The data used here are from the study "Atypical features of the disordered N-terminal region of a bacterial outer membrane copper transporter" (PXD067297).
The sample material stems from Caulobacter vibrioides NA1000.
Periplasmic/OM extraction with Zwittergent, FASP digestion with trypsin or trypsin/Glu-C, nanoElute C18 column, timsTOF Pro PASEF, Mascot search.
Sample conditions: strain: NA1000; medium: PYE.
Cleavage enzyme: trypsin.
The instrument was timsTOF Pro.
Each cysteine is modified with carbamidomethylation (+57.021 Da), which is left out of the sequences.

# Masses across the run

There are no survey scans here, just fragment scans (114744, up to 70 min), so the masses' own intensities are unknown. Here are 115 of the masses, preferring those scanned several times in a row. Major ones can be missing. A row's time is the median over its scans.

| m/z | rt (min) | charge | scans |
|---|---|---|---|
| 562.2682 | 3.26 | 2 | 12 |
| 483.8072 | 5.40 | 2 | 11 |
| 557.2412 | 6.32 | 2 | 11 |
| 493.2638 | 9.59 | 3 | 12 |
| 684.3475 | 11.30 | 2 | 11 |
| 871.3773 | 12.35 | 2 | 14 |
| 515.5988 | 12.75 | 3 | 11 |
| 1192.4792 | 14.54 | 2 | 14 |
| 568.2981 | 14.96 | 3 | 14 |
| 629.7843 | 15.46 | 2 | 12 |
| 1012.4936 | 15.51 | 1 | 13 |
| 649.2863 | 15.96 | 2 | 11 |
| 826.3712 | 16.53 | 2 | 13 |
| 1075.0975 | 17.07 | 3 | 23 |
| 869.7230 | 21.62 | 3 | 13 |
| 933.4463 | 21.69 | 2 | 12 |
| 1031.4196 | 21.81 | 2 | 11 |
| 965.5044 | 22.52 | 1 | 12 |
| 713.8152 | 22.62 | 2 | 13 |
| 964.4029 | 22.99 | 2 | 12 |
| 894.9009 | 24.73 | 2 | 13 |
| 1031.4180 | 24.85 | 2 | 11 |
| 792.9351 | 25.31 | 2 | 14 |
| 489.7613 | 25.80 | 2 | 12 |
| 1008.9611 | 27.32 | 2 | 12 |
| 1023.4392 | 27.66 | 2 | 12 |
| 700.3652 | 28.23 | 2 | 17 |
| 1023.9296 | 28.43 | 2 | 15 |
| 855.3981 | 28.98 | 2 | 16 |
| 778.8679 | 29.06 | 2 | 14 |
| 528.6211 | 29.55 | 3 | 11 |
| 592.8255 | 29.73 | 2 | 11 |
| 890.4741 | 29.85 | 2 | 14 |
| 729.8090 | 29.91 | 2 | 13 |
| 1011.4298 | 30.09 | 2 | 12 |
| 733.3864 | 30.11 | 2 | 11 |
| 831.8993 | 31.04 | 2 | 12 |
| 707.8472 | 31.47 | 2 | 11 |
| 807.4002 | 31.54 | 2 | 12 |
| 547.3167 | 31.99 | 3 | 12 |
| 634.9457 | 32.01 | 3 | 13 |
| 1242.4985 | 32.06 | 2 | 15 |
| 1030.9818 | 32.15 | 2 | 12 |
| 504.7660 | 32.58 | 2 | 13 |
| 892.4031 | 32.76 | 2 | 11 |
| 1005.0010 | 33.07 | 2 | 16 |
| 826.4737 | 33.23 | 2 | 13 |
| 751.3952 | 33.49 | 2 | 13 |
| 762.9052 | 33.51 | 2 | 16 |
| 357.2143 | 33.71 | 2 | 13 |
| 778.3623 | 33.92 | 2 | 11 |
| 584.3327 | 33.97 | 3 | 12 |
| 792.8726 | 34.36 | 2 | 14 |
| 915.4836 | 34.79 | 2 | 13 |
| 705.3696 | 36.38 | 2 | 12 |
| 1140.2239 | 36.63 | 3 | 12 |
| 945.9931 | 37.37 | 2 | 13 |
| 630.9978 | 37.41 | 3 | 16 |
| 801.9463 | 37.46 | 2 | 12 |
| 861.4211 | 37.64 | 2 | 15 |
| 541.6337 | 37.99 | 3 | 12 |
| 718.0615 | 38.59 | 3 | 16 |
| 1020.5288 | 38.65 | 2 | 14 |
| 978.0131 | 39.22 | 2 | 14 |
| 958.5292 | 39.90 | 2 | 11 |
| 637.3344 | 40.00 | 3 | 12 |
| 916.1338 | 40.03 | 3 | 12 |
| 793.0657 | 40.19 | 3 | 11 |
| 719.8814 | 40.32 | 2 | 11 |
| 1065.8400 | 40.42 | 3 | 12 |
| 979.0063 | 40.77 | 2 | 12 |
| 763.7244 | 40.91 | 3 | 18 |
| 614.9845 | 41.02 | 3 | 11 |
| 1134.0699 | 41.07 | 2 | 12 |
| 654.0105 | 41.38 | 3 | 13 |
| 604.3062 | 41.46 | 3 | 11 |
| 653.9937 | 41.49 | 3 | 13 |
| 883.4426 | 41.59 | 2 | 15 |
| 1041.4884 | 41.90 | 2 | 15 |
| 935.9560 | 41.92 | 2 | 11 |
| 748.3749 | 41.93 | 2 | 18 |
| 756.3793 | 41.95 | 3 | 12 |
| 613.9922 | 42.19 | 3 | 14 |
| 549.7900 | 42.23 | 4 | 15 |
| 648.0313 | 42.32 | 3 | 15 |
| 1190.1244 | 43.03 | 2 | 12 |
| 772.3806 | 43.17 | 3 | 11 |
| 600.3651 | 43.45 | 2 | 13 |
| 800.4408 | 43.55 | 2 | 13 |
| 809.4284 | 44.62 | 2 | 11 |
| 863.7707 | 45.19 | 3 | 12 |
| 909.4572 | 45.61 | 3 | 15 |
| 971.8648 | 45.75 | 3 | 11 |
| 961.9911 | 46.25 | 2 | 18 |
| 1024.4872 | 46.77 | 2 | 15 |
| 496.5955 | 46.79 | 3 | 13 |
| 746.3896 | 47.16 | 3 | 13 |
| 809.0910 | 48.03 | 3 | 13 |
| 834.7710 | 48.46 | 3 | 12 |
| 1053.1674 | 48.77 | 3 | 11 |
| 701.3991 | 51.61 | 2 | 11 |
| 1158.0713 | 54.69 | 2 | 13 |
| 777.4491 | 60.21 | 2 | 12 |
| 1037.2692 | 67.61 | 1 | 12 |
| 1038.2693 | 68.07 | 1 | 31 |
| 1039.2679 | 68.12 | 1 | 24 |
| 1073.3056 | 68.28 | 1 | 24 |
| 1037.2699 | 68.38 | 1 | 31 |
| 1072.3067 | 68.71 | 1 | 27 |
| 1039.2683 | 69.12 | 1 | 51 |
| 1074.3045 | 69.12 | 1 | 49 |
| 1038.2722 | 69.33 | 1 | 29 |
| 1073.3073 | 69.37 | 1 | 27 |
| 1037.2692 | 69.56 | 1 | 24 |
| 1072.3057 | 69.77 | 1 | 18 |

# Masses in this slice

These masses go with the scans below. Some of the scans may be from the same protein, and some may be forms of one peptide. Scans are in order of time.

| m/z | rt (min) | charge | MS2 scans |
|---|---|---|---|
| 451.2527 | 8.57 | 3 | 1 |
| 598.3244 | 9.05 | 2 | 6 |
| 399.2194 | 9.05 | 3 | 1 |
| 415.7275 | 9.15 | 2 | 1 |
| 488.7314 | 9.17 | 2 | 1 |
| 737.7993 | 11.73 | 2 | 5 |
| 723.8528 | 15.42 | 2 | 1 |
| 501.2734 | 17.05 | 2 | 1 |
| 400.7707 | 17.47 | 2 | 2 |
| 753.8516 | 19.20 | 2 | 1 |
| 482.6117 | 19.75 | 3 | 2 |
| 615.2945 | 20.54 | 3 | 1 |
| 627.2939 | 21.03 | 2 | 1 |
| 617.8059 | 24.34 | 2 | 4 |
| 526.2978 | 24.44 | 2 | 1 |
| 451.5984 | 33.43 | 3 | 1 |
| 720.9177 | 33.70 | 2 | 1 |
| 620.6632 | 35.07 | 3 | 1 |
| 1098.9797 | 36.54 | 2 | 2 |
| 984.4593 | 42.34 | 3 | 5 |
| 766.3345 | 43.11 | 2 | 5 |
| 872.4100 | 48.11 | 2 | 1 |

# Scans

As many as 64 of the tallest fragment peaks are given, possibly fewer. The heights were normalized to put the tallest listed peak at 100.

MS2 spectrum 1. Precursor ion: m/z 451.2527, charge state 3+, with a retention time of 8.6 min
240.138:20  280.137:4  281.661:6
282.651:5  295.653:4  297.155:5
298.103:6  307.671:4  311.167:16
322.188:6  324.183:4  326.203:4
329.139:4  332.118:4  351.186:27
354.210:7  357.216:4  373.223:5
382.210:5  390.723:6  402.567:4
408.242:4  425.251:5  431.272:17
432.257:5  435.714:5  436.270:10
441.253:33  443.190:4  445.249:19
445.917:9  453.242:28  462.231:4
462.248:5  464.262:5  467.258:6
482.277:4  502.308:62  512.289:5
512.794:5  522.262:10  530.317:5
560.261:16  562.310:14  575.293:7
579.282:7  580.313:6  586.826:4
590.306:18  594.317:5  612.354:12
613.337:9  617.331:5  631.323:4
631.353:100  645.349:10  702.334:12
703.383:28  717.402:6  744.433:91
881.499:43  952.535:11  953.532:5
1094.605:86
Peptide candidates: {"EKAAAHLEAGAKR": "99%"}
Matched peaks: 631.35 y6, 744.43 y7, 1094.61 y11, 502.31 y5, 881.50 y8, 441.25 y8 2+, 453.24 b5-H2O, 703.38 b7-H2O, 240.14 b2-H2O, 445.25 parent-H2O 3+, 590.31 b6-H2O, 431.27 y4, 311.17 b3-H2O, 952.54 y9, 613.34 y6-H2O, 322.19 int(AHL), 580.31 b12-H2O 2+, 382.21 b4-H2O, 512.79 y10 2+ iso1, 953.53 y9 iso1, 512.29 y10 2+, 295.65 b6-H2O 2+, 307.67 y6-NH3 2+, 408.24 y12 3+

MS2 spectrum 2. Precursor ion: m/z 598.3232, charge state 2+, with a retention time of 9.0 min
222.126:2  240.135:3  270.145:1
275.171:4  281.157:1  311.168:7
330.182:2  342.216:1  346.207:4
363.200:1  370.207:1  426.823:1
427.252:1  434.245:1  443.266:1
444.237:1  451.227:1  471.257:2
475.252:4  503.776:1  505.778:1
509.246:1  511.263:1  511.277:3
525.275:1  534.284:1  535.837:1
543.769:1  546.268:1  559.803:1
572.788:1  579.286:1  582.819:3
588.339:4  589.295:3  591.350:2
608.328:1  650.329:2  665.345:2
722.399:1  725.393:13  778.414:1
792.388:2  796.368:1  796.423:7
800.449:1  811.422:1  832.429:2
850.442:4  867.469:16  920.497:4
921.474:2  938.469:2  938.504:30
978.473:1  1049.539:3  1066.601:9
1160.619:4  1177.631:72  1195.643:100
Against scan 1, the neutral mass is about 156.10 Da lighter. Moved by the same mass: scan 1's y4 to 275.17 (y3 here), y5 to 346.21 (y4 here), y6 to 475.25 (y5 here), y7 to 588.34 (y6 here), y8 to 725.39 (y7 here).
Peptide candidates: {"EKAAAHLEAGAK": "99%"}
Matched peaks: 1195.64 parent, 938.50 y10, 867.47 y9, 725.39 y7, 1066.60 y11, 796.42 y8, 311.17 b3-H2O, 275.17 y3, 475.25 y5, 588.34 y6, 346.21 y4, 850.44 b8, 920.50 y10-H2O, 240.14 b2-H2O, 1049.54 b11, 921.47 b9, 832.43 b8-H2O, 471.26 b5, 342.22 int(KAAA), 451.23 int(AHLE), 778.41 y8-H2O, 434.25 y9 2+, 363.20 y7 2+, 525.28 b11 2+

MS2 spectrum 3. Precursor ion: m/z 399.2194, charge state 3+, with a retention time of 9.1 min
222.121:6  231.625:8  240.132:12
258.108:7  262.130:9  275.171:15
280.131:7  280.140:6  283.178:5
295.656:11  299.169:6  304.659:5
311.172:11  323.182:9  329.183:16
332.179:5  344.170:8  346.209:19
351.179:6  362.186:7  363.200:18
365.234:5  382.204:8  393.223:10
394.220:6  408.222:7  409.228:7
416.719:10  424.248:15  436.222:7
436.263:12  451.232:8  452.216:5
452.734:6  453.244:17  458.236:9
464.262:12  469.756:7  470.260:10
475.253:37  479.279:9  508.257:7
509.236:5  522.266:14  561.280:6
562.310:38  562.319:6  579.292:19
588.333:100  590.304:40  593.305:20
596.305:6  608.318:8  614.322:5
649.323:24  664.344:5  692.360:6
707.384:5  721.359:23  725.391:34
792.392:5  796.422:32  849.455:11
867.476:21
Same neutral mass as scan 2, at another charge and at about the same time. Shared peaks include that scan's y3, y4, y5, y6, y7, y7 2+, y8 and y9.
Peptide candidates: {"EKAAAHLEAGAK": "99%"}
Matched peaks: 588.33 y6, 590.30 b6-H2O, 475.25 y5, 725.39 y7, 796.42 y8, 867.48 y9, 346.21 y4, 363.20 y7 2+, 453.24 b5-H2O, 329.18 b3, 275.17 y3, 240.13 b2-H2O, 849.46 y9-H2O, 295.66 b6-H2O 2+, 311.17 b3-H2O, 393.22 parent-H2O 3+, 416.72 b8-H2O 2+, 608.32 b6, 451.23 int(AHLE), 382.20 b4-H2O, 258.11 int(EAG), 469.76 y10 2+, 280.14 int(AAH), 452.73 b9-NH3 2+, 351.18 int(AAAH), 707.38 y7-H2O, 304.66 b6 2+

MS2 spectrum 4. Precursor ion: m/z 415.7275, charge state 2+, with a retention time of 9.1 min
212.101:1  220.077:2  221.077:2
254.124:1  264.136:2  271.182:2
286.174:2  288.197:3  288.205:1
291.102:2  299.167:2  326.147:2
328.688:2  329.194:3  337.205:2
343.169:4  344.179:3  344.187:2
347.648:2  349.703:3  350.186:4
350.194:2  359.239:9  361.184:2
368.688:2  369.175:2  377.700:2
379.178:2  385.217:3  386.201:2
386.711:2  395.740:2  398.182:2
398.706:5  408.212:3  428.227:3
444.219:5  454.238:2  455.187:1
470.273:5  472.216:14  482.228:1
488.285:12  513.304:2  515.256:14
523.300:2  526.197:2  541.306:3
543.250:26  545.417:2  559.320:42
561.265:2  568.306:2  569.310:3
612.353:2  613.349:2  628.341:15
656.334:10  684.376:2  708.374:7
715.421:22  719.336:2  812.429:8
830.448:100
Peptide candidates: {"DRAEALR": "99%"}
Matched peaks: 830.45 parent, 559.32 y5, 543.25 b5, 715.42 y6, 628.34 a6, 515.26 a5, 472.22 b4, 488.29 y4, 656.33 b6, 359.24 y3, 470.27 y4-H2O, 444.22 a4, 343.17 b3, 349.70 y6-NH3 2+, 541.31 y5-H2O, 428.23 int(RAEA), 271.18 y2-NH3, 326.15 b3-NH3, 455.19 b4-NH3, 254.12 b2-H2O, 288.21 y2

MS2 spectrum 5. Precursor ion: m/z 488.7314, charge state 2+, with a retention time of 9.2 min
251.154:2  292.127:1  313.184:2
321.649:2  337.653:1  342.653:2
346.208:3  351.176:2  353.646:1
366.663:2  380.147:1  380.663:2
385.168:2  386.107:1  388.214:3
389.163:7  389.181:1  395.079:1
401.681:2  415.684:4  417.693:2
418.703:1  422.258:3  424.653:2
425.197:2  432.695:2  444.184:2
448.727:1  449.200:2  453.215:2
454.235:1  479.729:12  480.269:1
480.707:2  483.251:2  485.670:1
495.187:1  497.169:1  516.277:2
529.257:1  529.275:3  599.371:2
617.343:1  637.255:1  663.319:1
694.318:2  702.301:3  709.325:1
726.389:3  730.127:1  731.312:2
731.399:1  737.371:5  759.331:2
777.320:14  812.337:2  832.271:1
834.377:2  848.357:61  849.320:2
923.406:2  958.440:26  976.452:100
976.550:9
Peptide candidates: {"AAAHLEAGAK with a potassium ion in place of a proton (+37.956 Da) (unlocalised)": "40%"}
Matched peaks: 479.73 parent-H2O 2+, 415.68 b9 2+, 346.21 y4, 702.30 b7, 759.33 b8, 453.22 y9 2+, 342.65 b7-H2O 2+, 812.34 b9-H2O, 834.38 y8, 351.18 b4, 417.69 y8 2+, 495.19 y5-H2O

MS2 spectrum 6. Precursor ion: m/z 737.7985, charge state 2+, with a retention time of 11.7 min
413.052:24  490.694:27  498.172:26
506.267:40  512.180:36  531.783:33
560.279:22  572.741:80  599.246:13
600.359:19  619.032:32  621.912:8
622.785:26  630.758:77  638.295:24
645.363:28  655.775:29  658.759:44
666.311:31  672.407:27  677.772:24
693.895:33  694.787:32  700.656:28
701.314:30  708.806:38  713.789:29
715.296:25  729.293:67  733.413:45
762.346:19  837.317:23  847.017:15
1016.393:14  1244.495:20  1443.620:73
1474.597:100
Peptide candidates: no peptide assigned

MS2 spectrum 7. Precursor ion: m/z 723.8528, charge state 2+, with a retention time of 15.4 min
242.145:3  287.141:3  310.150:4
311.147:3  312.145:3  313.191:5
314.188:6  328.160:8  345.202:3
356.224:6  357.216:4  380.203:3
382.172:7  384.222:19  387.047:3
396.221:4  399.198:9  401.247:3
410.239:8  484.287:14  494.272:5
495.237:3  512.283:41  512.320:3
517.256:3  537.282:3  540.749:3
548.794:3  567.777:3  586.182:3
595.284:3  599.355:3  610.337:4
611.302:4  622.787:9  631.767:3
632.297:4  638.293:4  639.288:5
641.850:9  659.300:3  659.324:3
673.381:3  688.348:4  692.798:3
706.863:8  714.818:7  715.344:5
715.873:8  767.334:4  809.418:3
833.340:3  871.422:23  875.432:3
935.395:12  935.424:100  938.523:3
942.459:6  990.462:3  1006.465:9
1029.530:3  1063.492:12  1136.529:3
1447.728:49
Peptide candidates: {"ALQAGAPAEGSAM[Oxidation]TR": "99%"}
Matched peaks: 935.42 y9, 512.28 b6, 871.42 y9-CH4SO, 384.22 b4, 484.29 a6, 1063.49 y11, 1006.47 y10, 622.79 y13-H2O 2+, 328.16 int(QAGA), 942.46 y10-CH4SO, 494.27 b6-H2O, 715.34 parent-NH3 2+, 313.19 b3, 767.33 y7, 688.35 y14 2+, 638.29 y6, 809.42 b9

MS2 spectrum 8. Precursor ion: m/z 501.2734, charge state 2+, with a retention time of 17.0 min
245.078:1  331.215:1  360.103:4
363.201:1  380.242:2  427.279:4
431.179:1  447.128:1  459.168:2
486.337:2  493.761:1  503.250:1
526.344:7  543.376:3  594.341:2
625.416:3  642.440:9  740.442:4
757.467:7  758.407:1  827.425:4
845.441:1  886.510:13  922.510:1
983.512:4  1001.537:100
Peptide candidates: {"DEDVVLRR": "99%"}
Matched peaks: 1001.54 parent, 886.51 y7, 642.44 y5, 526.34 y4-NH3, 757.47 y6, 427.28 y3-NH3, 740.44 y6-NH3, 360.10 b3, 827.43 b7, 625.42 y5-NH3, 543.38 y4, 459.17 b4, 431.18 a4, 245.08 b2

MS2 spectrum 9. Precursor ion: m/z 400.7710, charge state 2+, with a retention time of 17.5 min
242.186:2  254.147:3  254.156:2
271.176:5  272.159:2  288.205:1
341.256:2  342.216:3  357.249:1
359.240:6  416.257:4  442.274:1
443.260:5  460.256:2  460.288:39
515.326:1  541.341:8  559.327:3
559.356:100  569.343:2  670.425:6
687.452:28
Peptide candidates: {"IKVTAIR": "99%"}
Matched peaks: 559.36 y5, 460.29 y4, 687.45 y6, 541.34 y5-H2O, 670.43 y6-NH3, 359.24 y3, 271.18 y2-NH3, 443.26 y4-NH3, 342.22 y3-NH3, 242.19 b2, 341.26 b3, 272.16 int(VTA), 288.21 y2, 442.27 y4-H2O

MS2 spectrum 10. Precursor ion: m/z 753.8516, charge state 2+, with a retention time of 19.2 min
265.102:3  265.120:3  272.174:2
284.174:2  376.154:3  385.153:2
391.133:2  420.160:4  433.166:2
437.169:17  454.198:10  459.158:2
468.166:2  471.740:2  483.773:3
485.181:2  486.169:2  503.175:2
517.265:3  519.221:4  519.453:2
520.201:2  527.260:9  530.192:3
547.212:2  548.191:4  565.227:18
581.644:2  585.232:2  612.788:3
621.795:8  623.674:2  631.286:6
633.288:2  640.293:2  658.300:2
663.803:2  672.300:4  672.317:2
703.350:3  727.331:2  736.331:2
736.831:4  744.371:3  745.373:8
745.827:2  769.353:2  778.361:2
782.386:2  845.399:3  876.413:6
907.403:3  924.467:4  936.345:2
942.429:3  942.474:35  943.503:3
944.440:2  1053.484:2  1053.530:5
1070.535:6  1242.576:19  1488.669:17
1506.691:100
Peptide candidates: {"YTGDQPTLDTMHK": "99%"}
Matched peaks: 1506.69 parent, 942.47 y8, 1242.58 y11, 565.23 b5, 437.17 b4, 527.26 y9-NH3 2+, 621.80 y11 2+, 1070.54 y9, 876.41 b8, 631.29 y5, 924.47 y8-H2O, 612.79 y11-H2O 2+, 265.12 b2, 744.37 y6, 471.74 y8 2+, 663.80 y12-NH3 2+, 284.17 y2, 672.32 y12 2+, 547.21 b5-H2O, 485.18 int(DTMH)

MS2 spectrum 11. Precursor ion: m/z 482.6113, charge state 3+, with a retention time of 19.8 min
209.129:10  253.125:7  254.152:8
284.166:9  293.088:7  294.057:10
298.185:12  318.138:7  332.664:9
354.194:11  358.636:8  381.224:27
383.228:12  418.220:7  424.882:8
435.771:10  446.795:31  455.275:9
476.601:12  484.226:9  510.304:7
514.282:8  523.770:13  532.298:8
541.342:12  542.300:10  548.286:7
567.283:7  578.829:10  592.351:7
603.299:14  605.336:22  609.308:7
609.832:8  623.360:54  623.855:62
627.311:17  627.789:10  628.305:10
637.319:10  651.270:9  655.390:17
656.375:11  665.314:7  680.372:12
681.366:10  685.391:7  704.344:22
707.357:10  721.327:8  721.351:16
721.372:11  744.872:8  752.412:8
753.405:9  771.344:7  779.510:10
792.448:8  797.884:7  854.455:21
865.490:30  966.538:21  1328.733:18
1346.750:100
Peptide candidates: {"VTAIRNPAELPHK": "90%"}
Matched peaks: 1346.75 y12, 623.36 y5, 381.22 y3, 605.34 y5-H2O, 1328.73 y12-H2O, 655.39 b6, 541.34 b5, 476.60 parent-H2O 3+, 578.83 y10-H2O 2+, 455.28 int(AIRN), 254.15 b3-H2O

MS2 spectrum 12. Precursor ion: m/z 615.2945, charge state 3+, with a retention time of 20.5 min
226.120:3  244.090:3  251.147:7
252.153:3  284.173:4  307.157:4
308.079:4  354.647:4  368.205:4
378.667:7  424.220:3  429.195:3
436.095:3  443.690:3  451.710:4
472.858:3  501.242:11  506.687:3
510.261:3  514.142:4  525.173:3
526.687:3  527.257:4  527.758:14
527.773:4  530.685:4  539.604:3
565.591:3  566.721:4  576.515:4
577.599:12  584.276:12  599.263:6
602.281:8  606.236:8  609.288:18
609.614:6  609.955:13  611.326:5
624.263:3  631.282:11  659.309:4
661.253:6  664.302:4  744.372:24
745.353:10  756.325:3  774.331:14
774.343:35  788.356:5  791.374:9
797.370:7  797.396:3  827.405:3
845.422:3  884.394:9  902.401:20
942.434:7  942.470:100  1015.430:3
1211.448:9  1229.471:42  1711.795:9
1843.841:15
Relative to scan 10, this peptide measures about 337.17 Da heavier. Shared peaks include scan 10's y2, y5, y6 and y8. Moved by the same mass: scan 10's b4 to 774.34 (b7 here), b5 to 902.40 (b8 here).
Peptide candidates: {"IHSYTGDQPTLDTMHK": "99%"}
Matched peaks: 942.47 y8, 774.34 b7, 744.37 y6, 902.40 b8, 609.29 parent-H2O 3+, 584.28 b5-H2O, 577.60 y15 3+, 631.28 y5, 501.24 b4, 884.39 b8-H2O, 251.15 b2, 797.37 y14 2+, 378.67 b7-H2O 2+, 609.61 parent-NH3 3+, 788.36 y14-H2O 2+, 659.31 b6, 527.26 y9-NH3 2+, 451.71 b8 2+, 284.17 y2, 827.41 y7-H2O, 845.42 y7, 756.33 b7-H2O, 226.12 int(QP)

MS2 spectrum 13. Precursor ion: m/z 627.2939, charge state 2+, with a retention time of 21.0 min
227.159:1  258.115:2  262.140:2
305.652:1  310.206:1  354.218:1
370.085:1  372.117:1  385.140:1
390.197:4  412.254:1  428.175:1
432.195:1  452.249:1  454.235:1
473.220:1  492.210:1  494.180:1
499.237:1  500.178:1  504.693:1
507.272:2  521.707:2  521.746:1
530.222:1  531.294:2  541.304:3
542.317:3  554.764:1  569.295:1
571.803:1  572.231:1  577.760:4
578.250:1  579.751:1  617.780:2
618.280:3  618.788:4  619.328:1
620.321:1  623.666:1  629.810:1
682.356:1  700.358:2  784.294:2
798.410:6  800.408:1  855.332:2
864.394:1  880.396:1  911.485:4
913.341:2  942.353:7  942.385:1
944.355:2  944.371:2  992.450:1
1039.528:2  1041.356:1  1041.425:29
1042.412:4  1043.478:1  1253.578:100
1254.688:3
Peptide candidates: {"VLVSAPCDGADK + a sodium ion in place of a proton (+21.982 Da) (site open)": "90%"}
Matched peaks: 1253.58 parent, 1041.43 y10, 942.35 y9, 577.76 y11 2+, 618.79 parent-NH3 2+, 390.20 y4, 618.28 parent-H2O 2+, 855.33 y8, 784.29 y7, 262.14 y2, 864.39 b8, 428.18 y8 2+, 992.45 b10

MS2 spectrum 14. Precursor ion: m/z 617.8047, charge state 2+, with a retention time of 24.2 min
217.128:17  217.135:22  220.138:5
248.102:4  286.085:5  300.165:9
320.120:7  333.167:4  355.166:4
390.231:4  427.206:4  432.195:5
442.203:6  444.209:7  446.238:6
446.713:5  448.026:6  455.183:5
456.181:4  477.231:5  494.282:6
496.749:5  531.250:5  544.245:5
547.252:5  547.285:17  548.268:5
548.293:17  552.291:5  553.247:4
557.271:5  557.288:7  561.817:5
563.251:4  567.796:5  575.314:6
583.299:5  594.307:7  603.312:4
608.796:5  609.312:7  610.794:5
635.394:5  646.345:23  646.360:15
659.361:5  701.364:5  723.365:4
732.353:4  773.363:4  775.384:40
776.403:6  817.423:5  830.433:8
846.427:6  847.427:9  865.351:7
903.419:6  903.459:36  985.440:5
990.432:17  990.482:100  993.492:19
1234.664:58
Peptide candidates: {"MLSGAEVTEAAR": "99%"}
Matched peaks: 990.48 y10, 775.38 y7, 903.46 y9, 646.35 y6, 217.14 a2, 547.29 y5, 300.17 y3-NH3, 846.43 y8, 442.20 b5-H2O, 446.24 y4, 608.80 parent-H2O 2+, 552.29 y11 2+

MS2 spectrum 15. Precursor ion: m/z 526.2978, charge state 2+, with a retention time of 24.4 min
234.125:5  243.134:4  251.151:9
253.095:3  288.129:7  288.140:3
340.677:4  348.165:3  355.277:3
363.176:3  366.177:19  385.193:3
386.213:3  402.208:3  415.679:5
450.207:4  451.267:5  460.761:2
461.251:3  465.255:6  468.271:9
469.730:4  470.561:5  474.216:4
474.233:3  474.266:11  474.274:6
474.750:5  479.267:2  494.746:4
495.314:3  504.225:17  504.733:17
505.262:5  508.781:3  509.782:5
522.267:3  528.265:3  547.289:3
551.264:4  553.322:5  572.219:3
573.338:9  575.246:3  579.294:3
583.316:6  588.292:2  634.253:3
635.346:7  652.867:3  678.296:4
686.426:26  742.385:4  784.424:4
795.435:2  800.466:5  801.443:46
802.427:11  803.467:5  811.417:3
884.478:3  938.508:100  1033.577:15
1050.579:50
Peptide candidates: {"IHDLVGIER": "99%"}
Matched peaks: 938.51 y8, 801.44 y7, 686.43 y6, 366.18 b3, 474.27 y4, 573.34 y5, 251.15 b2, 635.35 b6, 451.27 a4, 784.42 y7-NH3, 243.13 int(IE), 348.17 b3-H2O, 461.25 b4-H2O, 253.10 int(HD), 479.27 b4

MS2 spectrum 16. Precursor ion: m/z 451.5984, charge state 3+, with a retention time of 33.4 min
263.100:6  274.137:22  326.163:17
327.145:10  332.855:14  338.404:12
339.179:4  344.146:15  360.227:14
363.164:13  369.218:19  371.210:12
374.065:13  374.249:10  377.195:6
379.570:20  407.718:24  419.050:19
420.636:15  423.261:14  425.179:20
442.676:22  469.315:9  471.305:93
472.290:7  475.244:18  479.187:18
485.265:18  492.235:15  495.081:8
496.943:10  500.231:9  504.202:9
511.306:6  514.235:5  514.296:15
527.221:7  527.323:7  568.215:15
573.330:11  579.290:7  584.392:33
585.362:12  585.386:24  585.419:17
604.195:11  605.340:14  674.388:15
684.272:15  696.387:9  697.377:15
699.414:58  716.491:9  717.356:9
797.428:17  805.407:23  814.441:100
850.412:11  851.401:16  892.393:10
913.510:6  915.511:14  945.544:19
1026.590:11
Peptide candidates: {"LNVLVDDLPAKR": "99%"}
Matched peaks: 814.44 y7, 471.31 y4, 699.41 y6, 584.39 y5, 407.72 y7 2+, 797.43 y7-NH3, 344.15 int(DDL), 423.26 b4-NH3, 1026.59 y9, 374.25 y3, 913.51 y8

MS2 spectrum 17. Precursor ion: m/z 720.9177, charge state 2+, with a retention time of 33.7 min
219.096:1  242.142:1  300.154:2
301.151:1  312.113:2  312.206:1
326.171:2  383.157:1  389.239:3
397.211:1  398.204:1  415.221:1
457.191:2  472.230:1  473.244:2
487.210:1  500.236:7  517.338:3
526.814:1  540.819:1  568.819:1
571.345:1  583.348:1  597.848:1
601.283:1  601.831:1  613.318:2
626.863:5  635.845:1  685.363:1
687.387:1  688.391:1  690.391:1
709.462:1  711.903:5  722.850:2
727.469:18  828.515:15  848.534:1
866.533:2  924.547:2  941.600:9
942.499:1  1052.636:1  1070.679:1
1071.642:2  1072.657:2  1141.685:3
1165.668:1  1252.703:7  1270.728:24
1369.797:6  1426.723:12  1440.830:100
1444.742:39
Peptide candidates: {"AVEAELTPLKLEK": "99%"}
Matched peaks: 1440.83 parent, 1270.73 y11, 727.47 y6, 828.52 y7, 941.60 y8, 1252.70 y11-H2O, 500.24 b5, 1369.80 y12, 626.86 y11-H2O 2+, 711.90 parent-H2O 2+, 517.34 y4, 1141.69 y10, 389.24 y3, 613.32 b6, 300.15 b3, 1165.67 b11, 709.46 y6-H2O, 571.35 y10 2+, 1052.64 y9-H2O, 415.22 int(AELT), 526.81 y9-H2O 2+, 583.35 b11 2+

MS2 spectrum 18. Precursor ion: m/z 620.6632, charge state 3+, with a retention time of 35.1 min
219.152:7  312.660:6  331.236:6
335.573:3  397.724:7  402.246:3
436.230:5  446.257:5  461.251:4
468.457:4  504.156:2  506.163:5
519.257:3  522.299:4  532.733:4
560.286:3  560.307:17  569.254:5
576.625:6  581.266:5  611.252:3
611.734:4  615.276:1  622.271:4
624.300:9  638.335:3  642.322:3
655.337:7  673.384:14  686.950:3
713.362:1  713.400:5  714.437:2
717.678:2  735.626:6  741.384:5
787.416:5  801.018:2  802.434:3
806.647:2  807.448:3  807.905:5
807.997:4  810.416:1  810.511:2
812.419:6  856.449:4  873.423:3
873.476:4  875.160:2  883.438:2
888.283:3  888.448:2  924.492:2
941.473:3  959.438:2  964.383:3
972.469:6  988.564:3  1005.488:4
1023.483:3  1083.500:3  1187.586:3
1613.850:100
Peptide candidates: {"FVPGRETTVAELNDALK": "99%"}
Matched peaks: 1613.85 y15, 560.31 y5, 673.38 y6, 219.15 a2, 331.24 y3, 446.26 y4, 787.42 b7, 873.48 y8, 856.45 y8-NH3, 802.43 y7, 1187.59 b11, 642.32 int(PGRETT), 888.45 b8

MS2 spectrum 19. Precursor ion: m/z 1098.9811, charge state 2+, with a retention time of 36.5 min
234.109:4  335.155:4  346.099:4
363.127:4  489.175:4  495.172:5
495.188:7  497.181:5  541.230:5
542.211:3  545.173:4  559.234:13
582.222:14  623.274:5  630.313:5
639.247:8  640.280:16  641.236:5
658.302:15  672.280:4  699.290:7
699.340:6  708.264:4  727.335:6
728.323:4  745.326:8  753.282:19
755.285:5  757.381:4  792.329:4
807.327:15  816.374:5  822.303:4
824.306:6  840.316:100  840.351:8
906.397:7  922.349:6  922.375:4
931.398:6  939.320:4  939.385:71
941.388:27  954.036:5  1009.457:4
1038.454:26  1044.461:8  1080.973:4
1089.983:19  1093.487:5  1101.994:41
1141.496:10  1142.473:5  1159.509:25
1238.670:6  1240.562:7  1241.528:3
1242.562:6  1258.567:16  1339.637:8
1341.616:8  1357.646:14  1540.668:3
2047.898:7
Peptide candidates: {"VNDDTLSADDLVVSNGSCTTN": "99%"}
Matched peaks: 840.32 y8, 939.39 y9, 1038.45 y10, 1159.51 b11, 1089.98 parent-H2O 2+, 753.28 y7, 1258.57 b12, 658.30 b6, 582.22 y5, 1357.65 b13, 1141.50 b11-H2O, 745.33 b7, 639.25 y6, 1339.64 b13-H2O, 1240.56 b12-H2O, 495.19 y4, 2047.90 b20-NH3, 931.40 b9, 727.34 b7-H2O, 922.35 y9-NH3, 630.31 a6, 816.37 b8, 1142.47 b11-NH3, 335.16 y3, 822.30 y8-H2O, 234.11 y2

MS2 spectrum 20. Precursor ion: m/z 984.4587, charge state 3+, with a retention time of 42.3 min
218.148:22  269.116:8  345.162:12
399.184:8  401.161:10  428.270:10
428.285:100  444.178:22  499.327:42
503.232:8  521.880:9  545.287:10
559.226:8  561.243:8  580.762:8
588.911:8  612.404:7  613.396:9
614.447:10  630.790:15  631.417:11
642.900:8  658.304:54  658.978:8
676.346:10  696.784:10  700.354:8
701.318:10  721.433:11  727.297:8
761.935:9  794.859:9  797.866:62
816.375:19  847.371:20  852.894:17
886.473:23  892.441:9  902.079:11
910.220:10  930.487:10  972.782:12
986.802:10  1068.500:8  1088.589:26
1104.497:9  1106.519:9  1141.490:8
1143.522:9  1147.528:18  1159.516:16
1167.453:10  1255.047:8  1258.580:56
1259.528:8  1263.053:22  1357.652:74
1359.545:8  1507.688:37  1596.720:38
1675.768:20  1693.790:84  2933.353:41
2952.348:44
Compared with scan 19, this peptide measures about 754.41 Da heavier. Shared peaks include that scan's b6, b8, b11, b12 and b13. Moved by the same mass: scan 19's y7 to 1507.69 (y14 here), y9 to 1693.79 (y16 here).
Peptide candidates: {"VNDDTLSADDLVVSN[Deamidated]GSCTTNCLAPIAK": "90%"}
Matched peaks: 428.29 y4, 1693.79 y16, 1357.65 b13, 797.87 y15 2+, 1258.58 b12, 658.30 b6, 499.33 y5, 1507.69 y14, 1088.59 y10, 886.47 y8, 218.15 y2, 444.18 b4, 1675.77 y16-H2O, 816.38 b8, 1147.53 y22 2+, 1159.52 b11, 345.16 int(CLA), 1141.49 b11-H2O, 1068.50 y20 2+, 612.40 y6

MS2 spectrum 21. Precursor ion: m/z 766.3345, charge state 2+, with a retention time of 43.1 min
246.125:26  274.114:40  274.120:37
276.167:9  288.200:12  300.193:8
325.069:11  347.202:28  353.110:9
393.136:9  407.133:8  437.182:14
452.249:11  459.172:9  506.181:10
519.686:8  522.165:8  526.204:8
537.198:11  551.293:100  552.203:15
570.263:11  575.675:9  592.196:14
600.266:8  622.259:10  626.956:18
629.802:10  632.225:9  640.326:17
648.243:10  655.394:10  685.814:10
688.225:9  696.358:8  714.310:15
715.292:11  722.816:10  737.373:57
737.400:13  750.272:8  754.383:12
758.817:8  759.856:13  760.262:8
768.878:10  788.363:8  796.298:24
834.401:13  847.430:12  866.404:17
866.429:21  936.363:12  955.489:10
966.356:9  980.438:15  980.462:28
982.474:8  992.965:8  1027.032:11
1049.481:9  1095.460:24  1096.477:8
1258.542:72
Peptide candidates: {"SWYDNEWGFATR": "99%"}
Matched peaks: 551.29 y5, 1258.54 y10, 737.37 y6, 274.12 b2, 347.20 y3, 980.46 y8, 246.13 a2, 866.40 y7, 714.31 y11-NH3 2+, 552.20 b4, 437.18 b3, 722.82 y11 2+, 648.24 b5-H2O, 276.17 y2

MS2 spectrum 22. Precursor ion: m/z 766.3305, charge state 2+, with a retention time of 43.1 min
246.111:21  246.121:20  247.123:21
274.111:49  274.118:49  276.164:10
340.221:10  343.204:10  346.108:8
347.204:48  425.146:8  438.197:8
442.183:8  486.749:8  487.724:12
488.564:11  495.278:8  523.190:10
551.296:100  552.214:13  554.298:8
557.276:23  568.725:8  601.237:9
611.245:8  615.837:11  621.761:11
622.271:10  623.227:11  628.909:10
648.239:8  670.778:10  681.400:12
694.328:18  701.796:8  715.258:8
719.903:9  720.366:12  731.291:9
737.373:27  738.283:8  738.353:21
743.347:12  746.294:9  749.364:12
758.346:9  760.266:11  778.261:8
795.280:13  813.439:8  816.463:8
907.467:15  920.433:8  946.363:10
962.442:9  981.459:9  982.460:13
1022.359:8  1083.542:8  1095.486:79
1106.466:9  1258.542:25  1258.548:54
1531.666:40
The same precursor as scan 21 and at about the same time. Shared peaks include scan 21's b2, b4, y2, y3, y5, y6 and y10.
Peptide candidates: {"SWYDNEWGFATR": "99%"}
Matched peaks: 551.30 y5, 1095.49 y9, 1258.55 y10, 274.12 b2, 347.20 y3, 1531.67 parent, 737.37 y6, 246.12 a2, 552.21 b4, 795.28 b6, 276.16 y2, 962.44 y8-H2O, 648.24 b5-H2O, 778.26 b6-NH3

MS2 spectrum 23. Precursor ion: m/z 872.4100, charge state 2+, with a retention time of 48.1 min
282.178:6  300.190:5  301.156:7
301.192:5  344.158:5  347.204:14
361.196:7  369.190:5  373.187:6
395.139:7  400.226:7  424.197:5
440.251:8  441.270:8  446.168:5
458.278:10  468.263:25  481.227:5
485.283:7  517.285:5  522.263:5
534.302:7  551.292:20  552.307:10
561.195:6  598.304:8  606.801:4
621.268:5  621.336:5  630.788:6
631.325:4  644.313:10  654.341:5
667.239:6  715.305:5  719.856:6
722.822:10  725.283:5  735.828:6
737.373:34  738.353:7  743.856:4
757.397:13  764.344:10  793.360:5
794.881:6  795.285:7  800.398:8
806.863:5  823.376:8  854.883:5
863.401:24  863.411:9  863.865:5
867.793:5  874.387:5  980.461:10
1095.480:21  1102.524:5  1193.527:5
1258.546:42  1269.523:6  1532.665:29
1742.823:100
Against scan 21, the neutral mass is about 212.15 Da heavier. The peaks in common include scan 21's y3, y5, y6, y8, y10 and y11 2+.
Peptide candidates: {"VLSWYDNEWGFATR": "99%"}
Matched peaks: 1258.55 y10, 737.37 y6, 468.26 b4-H2O, 863.40 parent-H2O 2+, 1095.48 y9, 551.29 y5, 347.20 y3, 722.82 y11 2+, 980.46 y8, 282.18 b3-H2O, 621.27 y10-NH3 2+, 1193.53 b9, 300.19 b3, 631.33 b5-H2O

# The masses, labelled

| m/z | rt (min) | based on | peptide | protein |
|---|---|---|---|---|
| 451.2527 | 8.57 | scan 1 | EKAAAHLEAGAKR | Glyceraldehyde 3-phosphate dehydrogenase (A0A0H3CEP3) |
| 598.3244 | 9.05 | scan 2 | EKAAAHLEAGAK | Glyceraldehyde 3-phosphate dehydrogenase (A0A0H3CEP3) |
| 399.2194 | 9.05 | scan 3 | EKAAAHLEAGAK | Glyceraldehyde 3-phosphate dehydrogenase (A0A0H3CEP3) |
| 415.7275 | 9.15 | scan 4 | DRAEALR | DNA repair protein RecN (A0A0H3C835) |
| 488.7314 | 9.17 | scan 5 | AAAHLEAGAK with a potassium ion in place of a proton (+37.956 Da) (unlocalised) (only a guess) | Glyceraldehyde 3-phosphate dehydrogenase (A0A0H3CEP3), if the peptide is right |
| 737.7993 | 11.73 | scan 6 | unknown | - |
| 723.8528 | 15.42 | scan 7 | ALQAGAPAEGSAM[Oxidation]TR | DNA repair protein RecN (A0A0H3C835) |
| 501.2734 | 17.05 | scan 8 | DEDVVLRR | DNA repair protein RecN (A0A0H3C835) |
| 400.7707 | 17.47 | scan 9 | IKVTAIR | Glyceraldehyde 3-phosphate dehydrogenase (A0A0H3CEP3) |
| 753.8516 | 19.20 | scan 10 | YTGDQPTLDTMHK | Glyceraldehyde 3-phosphate dehydrogenase (A0A0H3CEP3) |
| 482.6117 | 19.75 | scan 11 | VTAIRNPAELPHK | Glyceraldehyde 3-phosphate dehydrogenase (A0A0H3CEP3) |
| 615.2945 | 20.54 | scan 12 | IHSYTGDQPTLDTMHK | Glyceraldehyde 3-phosphate dehydrogenase (A0A0H3CEP3) |
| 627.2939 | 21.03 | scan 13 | VLVSAPCDGADK with a sodium ion in place of a proton (+21.982 Da); the site is not settled | Glyceraldehyde 3-phosphate dehydrogenase (A0A0H3CEP3) |
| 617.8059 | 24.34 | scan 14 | MLSGAEVTEAAR | DNA repair protein RecN (A0A0H3C835) |
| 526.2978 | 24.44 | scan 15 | IHDLVGIER | Glyceraldehyde 3-phosphate dehydrogenase (A0A0H3CEP3) |
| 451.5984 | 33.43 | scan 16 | LNVLVDDLPAKR | DNA repair protein RecN (A0A0H3C835) |
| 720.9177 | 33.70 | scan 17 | AVEAELTPLKLEK | DNA repair protein RecN (A0A0H3C835) |
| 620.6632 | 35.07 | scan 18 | FVPGRETTVAELNDALK | Glyceraldehyde 3-phosphate dehydrogenase (A0A0H3CEP3) |
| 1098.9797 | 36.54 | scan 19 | VNDDTLSADDLVVSNGSCTTN | Glyceraldehyde 3-phosphate dehydrogenase (A0A0H3CEP3) |
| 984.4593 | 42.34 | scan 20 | VNDDTLSADDLVVSN[Deamidated]GSCTTNCLAPIAK | Glyceraldehyde 3-phosphate dehydrogenase (A0A0H3CEP3) |
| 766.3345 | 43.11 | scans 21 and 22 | SWYDNEWGFATR | Glyceraldehyde 3-phosphate dehydrogenase (A0A0H3CEP3) |
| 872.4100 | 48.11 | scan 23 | VLSWYDNEWGFATR | Glyceraldehyde 3-phosphate dehydrogenase (A0A0H3CEP3) |

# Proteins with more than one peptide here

- Scans 1, 2, 3, 9, 10, 11, 12, 13, 15, 18, 19, 20, 21, 22 and 23: 13 peptides of Glyceraldehyde 3-phosphate dehydrogenase (CCNA_03358, A0A0H3CEP3). These scans cover residues 74-88, 106-130, 136-163, 165-173, 179-194, 247-263 and 310-323 of its 335 residues. Scan 5 may belong here too.
- Scans 4, 7, 8, 14, 16 and 17: 6 peptides of DNA repair protein RecN (CCNA_02062, A0A0H3C835). These scans cover residues 91-98, 172-178, 258-272, 325-336, 388-400 and 546-557 of its 568 residues.